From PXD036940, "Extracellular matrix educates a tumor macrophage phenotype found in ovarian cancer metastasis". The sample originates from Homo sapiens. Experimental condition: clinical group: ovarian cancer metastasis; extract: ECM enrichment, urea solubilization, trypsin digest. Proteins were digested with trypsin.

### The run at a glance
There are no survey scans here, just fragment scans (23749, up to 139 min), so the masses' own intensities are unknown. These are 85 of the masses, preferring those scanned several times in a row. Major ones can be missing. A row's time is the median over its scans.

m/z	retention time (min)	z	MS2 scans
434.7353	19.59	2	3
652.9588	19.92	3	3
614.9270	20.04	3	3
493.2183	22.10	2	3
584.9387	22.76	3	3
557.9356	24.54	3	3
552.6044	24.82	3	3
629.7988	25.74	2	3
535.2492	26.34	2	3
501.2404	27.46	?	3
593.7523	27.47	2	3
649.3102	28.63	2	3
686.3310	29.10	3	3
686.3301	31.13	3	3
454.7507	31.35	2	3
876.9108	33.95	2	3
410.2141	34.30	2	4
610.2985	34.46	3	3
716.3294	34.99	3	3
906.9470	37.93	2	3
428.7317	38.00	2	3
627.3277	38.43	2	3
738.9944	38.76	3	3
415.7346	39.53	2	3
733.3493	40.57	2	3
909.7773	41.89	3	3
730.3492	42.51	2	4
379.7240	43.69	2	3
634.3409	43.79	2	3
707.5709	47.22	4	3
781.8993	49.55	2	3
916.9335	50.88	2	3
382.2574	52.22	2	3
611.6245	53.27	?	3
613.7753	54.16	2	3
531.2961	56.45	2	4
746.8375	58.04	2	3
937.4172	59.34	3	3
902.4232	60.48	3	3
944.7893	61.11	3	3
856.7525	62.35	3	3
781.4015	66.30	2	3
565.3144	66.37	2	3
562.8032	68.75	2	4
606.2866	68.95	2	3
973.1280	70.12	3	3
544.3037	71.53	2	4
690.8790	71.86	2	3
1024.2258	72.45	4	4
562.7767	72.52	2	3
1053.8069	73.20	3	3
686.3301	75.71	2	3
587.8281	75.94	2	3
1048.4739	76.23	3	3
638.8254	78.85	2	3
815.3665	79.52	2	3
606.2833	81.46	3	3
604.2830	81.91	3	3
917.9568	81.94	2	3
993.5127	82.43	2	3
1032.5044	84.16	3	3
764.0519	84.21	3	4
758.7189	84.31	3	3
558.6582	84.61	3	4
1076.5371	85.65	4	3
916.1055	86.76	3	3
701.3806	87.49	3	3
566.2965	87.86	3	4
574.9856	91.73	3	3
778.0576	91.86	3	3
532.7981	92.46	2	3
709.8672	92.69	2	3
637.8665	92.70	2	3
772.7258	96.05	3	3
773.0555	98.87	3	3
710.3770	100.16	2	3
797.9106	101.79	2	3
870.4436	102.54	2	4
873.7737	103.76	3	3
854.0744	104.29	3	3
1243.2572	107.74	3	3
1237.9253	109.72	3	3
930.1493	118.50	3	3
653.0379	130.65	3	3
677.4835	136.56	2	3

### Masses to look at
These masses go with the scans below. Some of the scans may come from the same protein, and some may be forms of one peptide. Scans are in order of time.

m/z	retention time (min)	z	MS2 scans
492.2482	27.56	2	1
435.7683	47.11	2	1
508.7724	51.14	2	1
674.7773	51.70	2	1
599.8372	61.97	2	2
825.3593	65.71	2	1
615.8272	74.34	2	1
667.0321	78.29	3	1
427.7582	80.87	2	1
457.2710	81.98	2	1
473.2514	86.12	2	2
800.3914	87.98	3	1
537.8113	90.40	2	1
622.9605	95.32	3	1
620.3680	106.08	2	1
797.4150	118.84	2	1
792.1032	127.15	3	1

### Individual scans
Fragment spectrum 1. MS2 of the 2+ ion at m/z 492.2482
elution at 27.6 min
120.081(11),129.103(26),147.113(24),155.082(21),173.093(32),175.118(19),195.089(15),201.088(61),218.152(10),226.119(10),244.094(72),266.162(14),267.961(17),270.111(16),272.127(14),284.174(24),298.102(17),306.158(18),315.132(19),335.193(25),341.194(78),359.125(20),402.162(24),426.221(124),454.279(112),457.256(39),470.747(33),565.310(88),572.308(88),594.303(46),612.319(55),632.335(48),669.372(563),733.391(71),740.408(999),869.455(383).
Ranking:
- (carb)-AEASQLGHK | 0.85
- none of these | 0.15
Fragment matches:
120.081(11) "?",129.103(26) "y1-H2O",147.113(24) "y1",155.082(21) "?",173.093(32) "internal EA-CO",175.118(19) "?",195.089(15) "internal GH",201.088(61) "internal EA",218.152(10) "?",226.119(10) "?",244.094(72) "b2",266.162(14) "y2-H2O",267.961(17) "?",270.111(16) "?",272.127(14) "?",284.174(24) "y2",298.102(17) "?",306.158(18) "?",315.132(19) "b3",335.193(25) "y6²⁺",341.194(78) "y3",359.125(20) "?",402.162(24) "b4",426.221(124) "y8-H2O²⁺",454.279(112) "y4",457.256(39) "?",470.747(33) "?",565.310(88) "y5-NH3",572.308(88) "?",594.303(46) "?",612.319(55) "?",632.335(48) "?",669.372(563) "y6",733.391(71) "?",740.408(999) "y7",869.455(383) "y8".

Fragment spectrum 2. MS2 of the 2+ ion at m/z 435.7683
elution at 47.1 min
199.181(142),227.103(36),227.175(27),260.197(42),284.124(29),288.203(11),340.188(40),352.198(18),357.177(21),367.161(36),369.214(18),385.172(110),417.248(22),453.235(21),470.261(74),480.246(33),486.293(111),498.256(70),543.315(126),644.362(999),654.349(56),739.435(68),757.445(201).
Ranking:
- IITGPEIK | 0.99
Fragment matches:
199.181(142) "a2",227.103(36) "internal PE",227.175(27) "b2",260.197(42) "y2",284.124(29) "internal GPE",288.203(11) "?",340.188(40) "internal PEI",352.198(18) "?",357.177(21) "?",367.161(36) "?",369.214(18) "internal ITGP",385.172(110) "internal TGPE",417.248(22) "?",453.235(21) "?",470.261(74) "?",480.246(33) "?",486.293(111) "y4",498.256(70) "?",543.315(126) "y5",644.362(999) "y6",654.349(56) "?",739.435(68) "y7-H2O",757.445(201) "y7".

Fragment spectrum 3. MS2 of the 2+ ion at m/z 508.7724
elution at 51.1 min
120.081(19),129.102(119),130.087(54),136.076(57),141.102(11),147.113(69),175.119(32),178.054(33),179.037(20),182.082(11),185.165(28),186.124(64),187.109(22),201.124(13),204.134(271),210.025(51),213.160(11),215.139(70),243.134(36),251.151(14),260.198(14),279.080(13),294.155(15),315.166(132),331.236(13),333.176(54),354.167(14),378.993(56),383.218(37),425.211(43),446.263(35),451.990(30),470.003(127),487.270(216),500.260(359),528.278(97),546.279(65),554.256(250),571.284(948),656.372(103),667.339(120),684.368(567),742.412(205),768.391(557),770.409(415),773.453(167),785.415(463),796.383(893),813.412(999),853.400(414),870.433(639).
Ranking:
- (carb)-LREEIEGK | 0.90
Fragment matches:
120.081(19) "?",129.102(119) "a1",130.087(54) "y1-NH3",136.076(57) "?",141.102(11) "?",147.113(69) "y1",175.119(32) "?",178.054(33) "?",179.037(20) "?",182.082(11) "?",185.165(28) "?",186.124(64) "y2-H2O",187.109(22) "y2-NH3",201.124(13) "?",204.134(271) "y2",210.025(51) "?",213.160(11) "?",215.139(70) "internal EI-CO",243.134(36) "internal EI",251.151(14) "?",260.198(14) "?",279.080(13) "?",294.155(15) "?",315.166(132) "y3-H2O",331.236(13) "?",333.176(54) "y3",354.167(14) "?",378.993(56) "?",383.218(37) "?",425.211(43) "b3-NH3",446.263(35) "y4",451.990(30) "?",470.003(127) "?",487.270(216) "?",500.260(359) "parent-NH3²⁺",528.278(97) "internal REEI",546.279(65) "?",554.256(250) "b4-NH3",571.284(948) "b4",656.372(103) "a5",667.339(120) "b5-NH3",684.368(567) "b5",742.412(205) "?",768.391(557) "?",770.409(415) "?",773.453(167) "?",785.415(463) "a6",796.383(893) "b6-NH3",813.412(999) "b6",853.400(414) "b7-NH3",870.433(639) "b7".

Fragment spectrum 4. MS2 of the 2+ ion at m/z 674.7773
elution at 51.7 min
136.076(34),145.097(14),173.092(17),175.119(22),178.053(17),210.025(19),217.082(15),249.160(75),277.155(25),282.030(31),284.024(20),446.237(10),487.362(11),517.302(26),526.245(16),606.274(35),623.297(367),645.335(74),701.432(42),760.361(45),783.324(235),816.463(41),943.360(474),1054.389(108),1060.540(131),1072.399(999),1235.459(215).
Ranking:
- LYEC(cam)C(cam)PGYMR | 0.99
Fragment matches:
136.076(34) "imm. Y",145.097(14) "?",173.092(17) "?",175.119(22) "y1",178.053(17) "?",210.025(19) "?",217.082(15) "?",249.160(75) "a2",277.155(25) "b2",282.030(31) "?",284.024(20) "?",446.237(10) "?",487.362(11) "?",517.302(26) "?",526.245(16) "y4",606.274(35) "y5-NH3",623.297(367) "y5",645.335(74) "?",701.432(42) "?",760.361(45) "?",783.324(235) "y6",816.463(41) "?",943.360(474) "y7",1054.389(108) "y8-H2O",1060.540(131) "?",1072.399(999) "y8",1235.459(215) "y9".

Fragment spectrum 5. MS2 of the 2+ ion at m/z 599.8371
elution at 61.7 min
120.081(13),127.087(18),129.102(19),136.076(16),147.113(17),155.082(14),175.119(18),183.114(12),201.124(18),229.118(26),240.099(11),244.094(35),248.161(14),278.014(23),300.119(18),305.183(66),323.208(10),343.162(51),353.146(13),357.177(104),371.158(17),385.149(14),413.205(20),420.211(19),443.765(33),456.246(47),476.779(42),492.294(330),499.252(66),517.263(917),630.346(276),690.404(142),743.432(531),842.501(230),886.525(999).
Ranking:
- IDQVLIPDSAK | 0.99
Fragment matches:
120.081(13) "?",127.087(18) "?",129.102(19) "y1-H2O",136.076(16) "?",147.113(17) "y1",155.082(14) "?",175.119(18) "?",183.114(12) "?",201.124(18) "a2",229.118(26) "b2",240.099(11) "?",244.094(35) "internal DQ",248.161(14) "?",278.014(23) "?",300.119(18) "internal PDS",305.183(66) "y3",323.208(10) "?",343.162(51) "internal DQV",353.146(13) "?",357.177(104) "b3",371.158(17) "internal PDSA",385.149(14) "?",413.205(20) "internal IPDS",420.211(19) "y4",443.765(33) "?",456.246(47) "b4",476.779(42) "y9-H2O²⁺",492.294(330) "?",499.252(66) "y5-H2O",517.263(917) "y5",630.346(276) "y6",690.404(142) "?",743.432(531) "y7",842.501(230) "y8",886.525(999) "?".

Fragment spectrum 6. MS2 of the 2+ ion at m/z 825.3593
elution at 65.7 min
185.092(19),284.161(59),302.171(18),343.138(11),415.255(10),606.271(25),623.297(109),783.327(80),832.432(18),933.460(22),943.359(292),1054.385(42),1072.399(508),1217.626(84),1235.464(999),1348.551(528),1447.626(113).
Against scan 4, the neutral mass is about 301.16 Da heavier. Shared peaks include scan 4's y5, y6, y7, y8 and y9.
Ranking:
- TTVLYEC(cam)C(cam)PGYMR | 0.99
Fragment matches:
185.092(19) "b2-H2O",284.161(59) "b3-H2O",302.171(18) "b3",343.138(11) "?",415.255(10) "b4",606.271(25) "y5-NH3",623.297(109) "y5",783.327(80) "y6",832.432(18) "?",933.460(22) "?",943.359(292) "y7",1054.385(42) "y8-H2O",1072.399(508) "y8",1217.626(84) "?",1235.464(999) "y9",1348.551(528) "y10",1447.626(113) "y11".

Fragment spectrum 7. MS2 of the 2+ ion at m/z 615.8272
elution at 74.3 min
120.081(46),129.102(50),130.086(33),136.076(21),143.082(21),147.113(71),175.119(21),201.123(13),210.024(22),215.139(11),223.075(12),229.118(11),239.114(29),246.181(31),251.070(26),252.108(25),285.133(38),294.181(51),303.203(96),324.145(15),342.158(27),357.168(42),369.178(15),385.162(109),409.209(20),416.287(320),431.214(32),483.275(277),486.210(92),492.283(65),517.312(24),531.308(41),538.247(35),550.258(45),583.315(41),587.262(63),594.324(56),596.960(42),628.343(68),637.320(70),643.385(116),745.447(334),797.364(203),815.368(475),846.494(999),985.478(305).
Ranking:
- (carb)-GFHTTIDIGVK | 0.85
- none of these | 0.15
Fragment matches:
120.081(46) "imm. F",129.102(50) "y1-H2O",130.086(33) "y1-NH3",136.076(21) "?",143.082(21) "?",147.113(71) "y1",175.119(21) "?",201.123(13) "internal ID-CO",210.024(22) "?",215.139(11) "internal TI",223.075(12) "?",229.118(11) "internal ID",239.114(29) "internal HT",246.181(31) "y2",251.070(26) "?",252.108(25) "?",285.133(38) "internal FH",294.181(51) "?",303.203(96) "y3",324.145(15) "?",342.158(27) "?",357.168(42) "a3",369.178(15) "?",385.162(109) "b3",409.209(20) "?",416.287(320) "y4",431.214(32) "internal TTID",483.275(277) "y9-H2O²⁺",486.210(92) "b4",492.283(65) "y9²⁺",517.312(24) "?",531.308(41) "?",538.247(35) "?",550.258(45) "?",583.315(41) "?",587.262(63) "b5",594.324(56) "?",596.960(42) "?",628.343(68) "?",637.320(70) "?",643.385(116) "?",745.447(334) "y7",797.364(203) "b7-H2O",815.368(475) "b7",846.494(999) "y8",985.478(305) "b9".

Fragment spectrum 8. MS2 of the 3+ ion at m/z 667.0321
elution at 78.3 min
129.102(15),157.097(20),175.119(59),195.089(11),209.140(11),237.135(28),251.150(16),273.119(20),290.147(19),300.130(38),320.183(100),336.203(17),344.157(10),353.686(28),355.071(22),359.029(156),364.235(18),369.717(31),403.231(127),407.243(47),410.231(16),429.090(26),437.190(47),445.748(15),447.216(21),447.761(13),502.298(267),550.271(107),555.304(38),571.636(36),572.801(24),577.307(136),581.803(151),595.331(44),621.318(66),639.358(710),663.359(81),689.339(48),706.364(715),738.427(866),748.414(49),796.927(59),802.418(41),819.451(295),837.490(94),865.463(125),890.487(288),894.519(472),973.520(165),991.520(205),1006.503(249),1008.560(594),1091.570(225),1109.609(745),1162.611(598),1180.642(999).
Ranking:
- (carb)-IIHGNQIATNGVVHVIDR | 0.85
- none of these | 0.15
Fragment matches:
129.102(15) "a1",157.097(20) "b1",175.119(59) "y1",195.089(11) "internal HG",209.140(11) "internal VH-CO",237.135(28) "internal VH",251.150(16) "internal IH",273.119(20) "y2-NH3",290.147(19) "y2",300.130(38) "internal GNQ",320.183(100) "y5²⁺",336.203(17) "internal VVH",344.157(10) "internal ATNG",353.686(28) "b6²⁺",355.071(22) "?",359.029(156) "?",364.235(18) "?",369.717(31) "y6²⁺",403.231(127) "y3",407.243(47) "b3",410.231(16) "b7²⁺",429.090(26) "?",437.190(47) "internal HGNQ",445.748(15) "b8²⁺",447.216(21) "?",447.761(13) "y8²⁺",502.298(267) "y4",550.271(107) "?",555.304(38) "y10²⁺",571.636(36) "?",572.801(24) "b11-H2O²⁺",577.307(136) "y16³⁺",581.803(151) "b11²⁺",595.331(44) "?",621.318(66) "?",639.358(710) "y5",663.359(81) "?",689.339(48) "b6-NH3",706.364(715) "b6",738.427(866) "y6",748.414(49) "?",796.927(59) "y15²⁺",802.418(41) "b7-NH3",819.451(295) "b7",837.490(94) "y7",865.463(125) "y16²⁺",890.487(288) "b8",894.519(472) "y8",973.520(165) "b9-H2O",991.520(205) "?",1006.503(249) "?",1008.560(594) "y9",1091.570(225) "?",1109.609(745) "y10",1162.611(598) "b11",1180.642(999) "y11".

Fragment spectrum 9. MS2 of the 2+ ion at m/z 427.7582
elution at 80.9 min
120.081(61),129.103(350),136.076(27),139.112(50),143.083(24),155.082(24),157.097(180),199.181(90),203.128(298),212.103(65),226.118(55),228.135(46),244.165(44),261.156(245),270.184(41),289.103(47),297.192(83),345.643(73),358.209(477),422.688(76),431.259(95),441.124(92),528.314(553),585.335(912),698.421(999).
Ranking:
- VGIGVQGPK | 0.98
Fragment matches:
120.081(61) "?",129.103(350) "a2",136.076(27) "?",139.112(50) "?",143.083(24) "?",155.082(24) "internal GP",157.097(180) "b2",199.181(90) "?",203.128(298) "?",212.103(65) "?",226.118(55) "?",228.135(46) "internal VQ",244.165(44) "y2",261.156(245) "?",270.184(41) "b3",289.103(47) "?",297.192(83) "?",345.643(73) "?",358.209(477) "?",422.688(76) "?",431.259(95) "?",441.124(92) "?",528.314(553) "y5",585.335(912) "y6",698.421(999) "y7".

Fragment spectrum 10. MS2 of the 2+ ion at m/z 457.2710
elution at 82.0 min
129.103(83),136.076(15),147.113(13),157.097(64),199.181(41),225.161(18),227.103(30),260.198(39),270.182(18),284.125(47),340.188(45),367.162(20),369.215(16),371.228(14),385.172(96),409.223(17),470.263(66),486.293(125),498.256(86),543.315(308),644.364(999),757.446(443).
Against scan 2, this peptide measures about 43.01 Da heavier. Recurring here: scan 2's y2, y4, y5, y6 and y7. Moved by the same mass: scan 2's b2 to 270.182.
Ranking:
- (carb)-IITGPEIK | 0.85
- none of these | 0.15
Fragment matches:
129.103(83) "a1",136.076(15) "?",147.113(13) "y1",157.097(64) "b1",199.181(41) "?",225.161(18) "?",227.103(30) "internal PE",260.198(39) "y2",270.182(18) "b2",284.125(47) "internal GPE",340.188(45) "internal PEI",367.162(20) "?",369.215(16) "internal ITGP",371.228(14) "b3",385.172(96) "internal TGPE",409.223(17) "?",470.263(66) "?",486.293(125) "y4",498.256(86) "?",543.315(308) "y5",644.364(999) "y6",757.446(443) "y7".

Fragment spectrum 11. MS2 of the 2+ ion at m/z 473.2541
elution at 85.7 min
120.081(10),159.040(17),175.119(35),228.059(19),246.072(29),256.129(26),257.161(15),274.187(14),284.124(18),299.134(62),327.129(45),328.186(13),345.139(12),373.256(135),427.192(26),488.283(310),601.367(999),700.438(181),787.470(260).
Ranking: unidentified

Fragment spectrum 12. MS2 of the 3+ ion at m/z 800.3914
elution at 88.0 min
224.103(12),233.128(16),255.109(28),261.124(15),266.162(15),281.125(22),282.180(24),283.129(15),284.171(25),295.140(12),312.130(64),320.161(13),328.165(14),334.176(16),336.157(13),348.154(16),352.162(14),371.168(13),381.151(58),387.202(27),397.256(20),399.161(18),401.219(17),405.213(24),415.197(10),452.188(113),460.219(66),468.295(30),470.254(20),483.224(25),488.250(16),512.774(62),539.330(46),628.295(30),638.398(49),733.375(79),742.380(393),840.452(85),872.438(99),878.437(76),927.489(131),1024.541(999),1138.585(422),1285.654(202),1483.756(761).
Ranking:
- (carb)-GGPGSAVSPYPTFNPSSDVAALHK | 0.90
Fragment matches:
224.103(12) "?",233.128(16) "internal PY-CO",255.109(28) "b3",261.124(15) "internal PY",266.162(15) "y2-H2O",281.125(22) "?",282.180(24) "?",283.129(15) "?",284.171(25) "y2",295.140(12) "?",312.130(64) "b4",320.161(13) "?",328.165(14) "?",334.176(16) "?",336.157(13) "?",348.154(16) "internal SPY",352.162(14) "?",371.168(13) "a5",381.151(58) "b5-H2O",387.202(27) "?",397.256(20) "y3",399.161(18) "b5",401.219(17) "?",405.213(24) "?",415.197(10) "?",452.188(113) "b6-H2O",460.219(66) "internal PTFN",468.295(30) "y4",470.254(20) "?",483.224(25) "?",488.250(16) "?",512.774(62) "y10²⁺",539.330(46) "y5",628.295(30) "?",638.398(49) "y6",733.375(79) "y14-H2O²⁺",742.380(393) "y14²⁺",840.452(85) "y8",872.438(99) "y16²⁺",878.437(76) "?",927.489(131) "y9",1024.541(999) "y10",1138.585(422) "y11",1285.654(202) "y12",1483.756(761) "y14".

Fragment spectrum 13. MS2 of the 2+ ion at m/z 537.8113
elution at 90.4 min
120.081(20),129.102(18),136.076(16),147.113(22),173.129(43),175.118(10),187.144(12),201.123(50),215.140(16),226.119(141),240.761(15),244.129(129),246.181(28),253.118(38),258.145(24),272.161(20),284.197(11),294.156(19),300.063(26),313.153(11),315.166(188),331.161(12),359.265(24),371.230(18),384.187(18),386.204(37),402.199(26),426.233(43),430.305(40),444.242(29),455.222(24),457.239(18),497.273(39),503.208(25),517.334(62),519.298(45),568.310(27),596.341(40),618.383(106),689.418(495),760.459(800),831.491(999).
Ranking:
- (carb)-SIAAATSALVK | 0.85
- none of these | 0.15
Fragment matches:
120.081(20) "?",129.102(18) "y1-H2O",136.076(16) "?",147.113(22) "y1",173.129(43) "?",175.118(10) "?",187.144(12) "?",201.123(50) "?",215.140(16) "?",226.119(141) "b2-H2O",240.761(15) "?",244.129(129) "b2",246.181(28) "y2",253.118(38) "?",258.145(24) "?",272.161(20) "internal SAL",284.197(11) "internal ALV",294.156(19) "?",300.063(26) "?",313.153(11) "?",315.166(188) "b3",331.161(12) "internal AATS",359.265(24) "y3",371.230(18) "internal SALV",384.187(18) "?",386.204(37) "b4",402.199(26) "?",426.233(43) "?",430.305(40) "y4",444.242(29) "?",455.222(24) "?",457.239(18) "b5",497.273(39) "?",503.208(25) "?",517.334(62) "y5",519.298(45) "?",568.310(27) "?",596.341(40) "?",618.383(106) "y6",689.418(495) "y7",760.459(800) "y8",831.491(999) "y9".

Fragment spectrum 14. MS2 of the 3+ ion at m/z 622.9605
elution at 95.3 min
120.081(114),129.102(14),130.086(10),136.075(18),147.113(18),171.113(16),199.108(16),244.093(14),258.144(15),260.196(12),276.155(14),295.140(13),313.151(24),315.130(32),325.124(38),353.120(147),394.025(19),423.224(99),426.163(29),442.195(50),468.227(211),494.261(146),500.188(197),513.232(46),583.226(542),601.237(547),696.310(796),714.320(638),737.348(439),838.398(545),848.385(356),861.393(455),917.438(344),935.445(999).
Ranking:
- (carb)-DGHFTLFAPTNEAFEK | 0.90
Fragment matches:
120.081(114) "imm. F",129.102(14) "y1-H2O",130.086(10) "y1-NH3",136.075(18) "?",147.113(18) "y1",171.113(16) "internal PT-CO",199.108(16) "internal PT",244.093(14) "internal NE",258.144(15) "y2-H2O",260.196(12) "?",276.155(14) "y2",295.140(13) "internal PTN-H2O",313.151(24) "internal PTN",315.130(32) "internal NEA",325.124(38) "a3",353.120(147) "b3",394.025(19) "?",423.224(99) "y3",426.163(29) "?",442.195(50) "internal PTNE",468.227(211) "y8²⁺",494.261(146) "y4",500.188(197) "b4",513.232(46) "internal PTNEA",583.226(542) "b5-H2O",601.237(547) "b5",696.310(796) "b6-H2O",714.320(638) "b6",737.348(439) "y6",838.398(545) "y7",848.385(356) "?",861.393(455) "b7",917.438(344) "y8-H2O",935.445(999) "y8".

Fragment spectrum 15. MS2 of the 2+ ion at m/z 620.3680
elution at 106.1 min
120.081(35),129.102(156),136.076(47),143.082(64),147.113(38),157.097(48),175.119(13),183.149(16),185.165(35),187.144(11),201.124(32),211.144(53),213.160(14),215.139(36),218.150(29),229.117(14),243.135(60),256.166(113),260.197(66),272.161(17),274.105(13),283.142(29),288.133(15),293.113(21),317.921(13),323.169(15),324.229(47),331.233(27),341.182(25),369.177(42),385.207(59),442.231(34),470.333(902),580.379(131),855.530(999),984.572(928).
Ranking:
- (carb)-VIEGSLQPIIK | 0.90
Fragment matches:
120.081(35) "?",129.102(156) "y1-H2O",136.076(47) "?",143.082(64) "b1",147.113(38) "y1",157.097(48) "?",175.119(13) "?",183.149(16) "internal PI-CO",185.165(35) "?",187.144(11) "?",201.124(32) "internal SL",211.144(53) "internal PI",213.160(14) "?",215.139(36) "internal IE-CO",218.150(29) "?",229.117(14) "?",243.135(60) "internal IE",256.166(113) "b2",260.197(66) "y2",272.161(17) "?",274.105(13) "internal EGS",283.142(29) "?",288.133(15) "?",293.113(21) "?",317.921(13) "?",323.169(15) "?",324.229(47) "internal PII",331.233(27) "?",341.182(25) "?",369.177(42) "?",385.207(59) "b3",442.231(34) "b4",470.333(902) "y4",580.379(131) "?",855.530(999) "y8",984.572(928) "y9".

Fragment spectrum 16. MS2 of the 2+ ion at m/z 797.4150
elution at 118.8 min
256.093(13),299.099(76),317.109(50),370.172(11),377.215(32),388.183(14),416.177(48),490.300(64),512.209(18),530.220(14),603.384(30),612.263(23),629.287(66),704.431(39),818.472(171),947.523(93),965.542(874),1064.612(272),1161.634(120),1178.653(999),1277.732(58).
Ranking:
- (carb)-GTDVNVFNTILTTR | 0.80
- none of these | 0.20
Fragment matches:
256.093(13) "?",299.099(76) "b3-H2O",317.109(50) "b3",370.172(11) "?",377.215(32) "y3",388.183(14) "a4",416.177(48) "b4",490.300(64) "y4",512.209(18) "b5-H2O",530.220(14) "b5",603.384(30) "y5",612.263(23) "b6-NH3",629.287(66) "b6",704.431(39) "y6",818.472(171) "y7",947.523(93) "y8-H2O",965.542(874) "y8",1064.612(272) "y9",1161.634(120) "y10-NH3",1178.653(999) "y10",1277.732(58) "y11".

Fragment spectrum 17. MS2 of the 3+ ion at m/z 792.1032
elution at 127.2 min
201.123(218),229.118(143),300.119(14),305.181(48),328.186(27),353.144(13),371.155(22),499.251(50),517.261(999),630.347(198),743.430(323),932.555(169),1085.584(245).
Against scan 5, the neutral mass is about 1175.63 Da heavier. Recurring here: that scan's y3, y5, y6 and y7.
Ranking:
- DIVTNNGVIHLIDQVLIPDSAK | 0.90
Fragment matches:
201.123(218) "a2",229.118(143) "b2",300.119(14) "internal PDS",305.181(48) "y3",328.186(27) "b3",353.144(13) "?",371.155(22) "internal PDSA",499.251(50) "y5-H2O",517.261(999) "y5",630.347(198) "y6",743.430(323) "y7",932.555(169) "?",1085.584(245) "y10".

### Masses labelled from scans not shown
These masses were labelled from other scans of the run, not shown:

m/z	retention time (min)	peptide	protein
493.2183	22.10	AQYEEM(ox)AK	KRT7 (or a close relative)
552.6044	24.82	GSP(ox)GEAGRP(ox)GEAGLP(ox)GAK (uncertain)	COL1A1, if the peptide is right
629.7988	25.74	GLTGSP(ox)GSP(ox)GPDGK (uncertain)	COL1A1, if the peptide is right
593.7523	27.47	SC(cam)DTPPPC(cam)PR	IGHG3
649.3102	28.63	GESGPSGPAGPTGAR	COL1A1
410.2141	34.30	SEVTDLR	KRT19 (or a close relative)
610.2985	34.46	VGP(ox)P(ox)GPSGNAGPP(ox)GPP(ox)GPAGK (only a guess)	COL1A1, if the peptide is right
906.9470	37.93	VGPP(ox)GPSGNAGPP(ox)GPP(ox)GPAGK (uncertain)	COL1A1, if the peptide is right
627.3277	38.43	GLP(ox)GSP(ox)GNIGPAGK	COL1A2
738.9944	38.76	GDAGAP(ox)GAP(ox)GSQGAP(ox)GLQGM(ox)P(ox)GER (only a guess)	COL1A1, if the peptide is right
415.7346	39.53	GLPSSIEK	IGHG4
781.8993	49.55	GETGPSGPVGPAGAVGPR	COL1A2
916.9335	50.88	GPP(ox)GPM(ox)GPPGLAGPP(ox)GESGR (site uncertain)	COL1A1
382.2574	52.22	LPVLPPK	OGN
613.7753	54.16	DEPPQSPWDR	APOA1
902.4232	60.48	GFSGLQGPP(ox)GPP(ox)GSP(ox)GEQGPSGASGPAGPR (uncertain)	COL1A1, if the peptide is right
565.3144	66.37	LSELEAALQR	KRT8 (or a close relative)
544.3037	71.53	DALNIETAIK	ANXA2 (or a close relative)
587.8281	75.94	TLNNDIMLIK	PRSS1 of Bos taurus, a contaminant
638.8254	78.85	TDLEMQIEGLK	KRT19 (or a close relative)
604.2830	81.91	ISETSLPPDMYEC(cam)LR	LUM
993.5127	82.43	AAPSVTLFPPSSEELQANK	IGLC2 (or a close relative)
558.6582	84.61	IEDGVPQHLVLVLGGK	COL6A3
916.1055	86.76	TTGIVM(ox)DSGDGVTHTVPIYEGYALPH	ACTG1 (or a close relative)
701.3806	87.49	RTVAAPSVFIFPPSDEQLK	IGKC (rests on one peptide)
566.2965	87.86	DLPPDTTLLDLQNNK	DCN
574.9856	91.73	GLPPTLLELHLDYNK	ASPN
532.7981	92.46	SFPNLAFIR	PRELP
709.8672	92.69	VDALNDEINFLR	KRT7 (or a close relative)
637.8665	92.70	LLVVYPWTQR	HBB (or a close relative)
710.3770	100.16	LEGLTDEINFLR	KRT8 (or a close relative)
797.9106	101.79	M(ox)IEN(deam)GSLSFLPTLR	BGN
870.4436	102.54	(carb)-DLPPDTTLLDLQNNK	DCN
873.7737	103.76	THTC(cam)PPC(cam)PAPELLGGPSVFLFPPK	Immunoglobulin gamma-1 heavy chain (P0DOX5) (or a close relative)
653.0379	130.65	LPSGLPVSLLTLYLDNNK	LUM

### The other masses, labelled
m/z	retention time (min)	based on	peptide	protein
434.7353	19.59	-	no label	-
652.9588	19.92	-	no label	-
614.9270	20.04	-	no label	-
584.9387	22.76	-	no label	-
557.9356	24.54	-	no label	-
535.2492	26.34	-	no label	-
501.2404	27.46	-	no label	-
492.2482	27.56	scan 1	(carb)-AEASQLGHK	TLN1
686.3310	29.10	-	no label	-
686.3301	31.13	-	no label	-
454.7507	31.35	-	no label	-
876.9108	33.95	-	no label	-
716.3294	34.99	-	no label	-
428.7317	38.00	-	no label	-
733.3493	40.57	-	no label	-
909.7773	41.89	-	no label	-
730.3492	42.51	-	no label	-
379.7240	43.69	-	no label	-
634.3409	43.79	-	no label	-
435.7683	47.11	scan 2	IITGPEIK	POSTN
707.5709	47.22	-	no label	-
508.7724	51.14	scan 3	(carb)-LREEIEGK	POSTN
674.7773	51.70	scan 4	LYEC(cam)C(cam)PGYMR	POSTN
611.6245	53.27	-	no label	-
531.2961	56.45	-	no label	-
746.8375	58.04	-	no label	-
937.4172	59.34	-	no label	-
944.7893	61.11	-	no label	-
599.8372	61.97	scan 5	IDQVLIPDSAK	POSTN
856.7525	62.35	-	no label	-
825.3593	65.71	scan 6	TTVLYEC(cam)C(cam)PGYMR	POSTN
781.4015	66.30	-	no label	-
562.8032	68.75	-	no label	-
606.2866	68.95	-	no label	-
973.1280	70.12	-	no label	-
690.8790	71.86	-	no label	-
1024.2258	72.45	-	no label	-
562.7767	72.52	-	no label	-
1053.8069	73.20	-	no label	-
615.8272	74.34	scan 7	(carb)-GFHTTIDIGVK	CNN3
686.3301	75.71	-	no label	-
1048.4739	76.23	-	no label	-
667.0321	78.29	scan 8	(carb)-IIHGNQIATNGVVHVIDR	POSTN
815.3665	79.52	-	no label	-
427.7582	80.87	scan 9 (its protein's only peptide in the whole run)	VGIGVQGPK	COL28A1 (rests on one peptide)
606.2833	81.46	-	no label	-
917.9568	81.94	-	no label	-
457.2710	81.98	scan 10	(carb)-IITGPEIK	POSTN
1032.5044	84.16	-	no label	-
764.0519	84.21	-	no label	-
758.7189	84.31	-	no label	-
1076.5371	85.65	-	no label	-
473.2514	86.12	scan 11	no label	-
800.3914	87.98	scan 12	(carb)-GGPGSAVSPYPTFNPSSDVAALHK	ANXA1
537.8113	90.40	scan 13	(carb)-SIAAATSALVK	TLN1 (or a close relative)
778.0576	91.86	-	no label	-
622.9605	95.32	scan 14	(carb)-DGHFTLFAPTNEAFEK	POSTN
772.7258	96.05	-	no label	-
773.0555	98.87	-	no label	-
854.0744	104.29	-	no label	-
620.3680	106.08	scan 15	(carb)-VIEGSLQPIIK	POSTN
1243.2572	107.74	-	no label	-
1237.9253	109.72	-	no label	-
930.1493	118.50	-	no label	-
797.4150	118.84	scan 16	(carb)-GTDVNVFNTILTTR (uncertain)	ANXA1, if the peptide is right
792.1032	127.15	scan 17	DIVTNNGVIHLIDQVLIPDSAK	POSTN
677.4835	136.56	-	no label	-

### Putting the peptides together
- Scans 1 and 13: 2 peptides of Talin-1 (TLN1, Q9Y490). These scans cover residues 1722-1730 and 2351-2361 of its 2541 residues. 1 of the peptides could also come from a close relative.
- Scans 2, 3, 4, 5, 6, 8, 10, 14, 15 and 17: 9 peptides of Periostin (POSTN, Q15063). These scans cover residues 73-85, 122-129, 211-228, 266-281, 350-371, 684-694 and 754-761 of its 836 residues.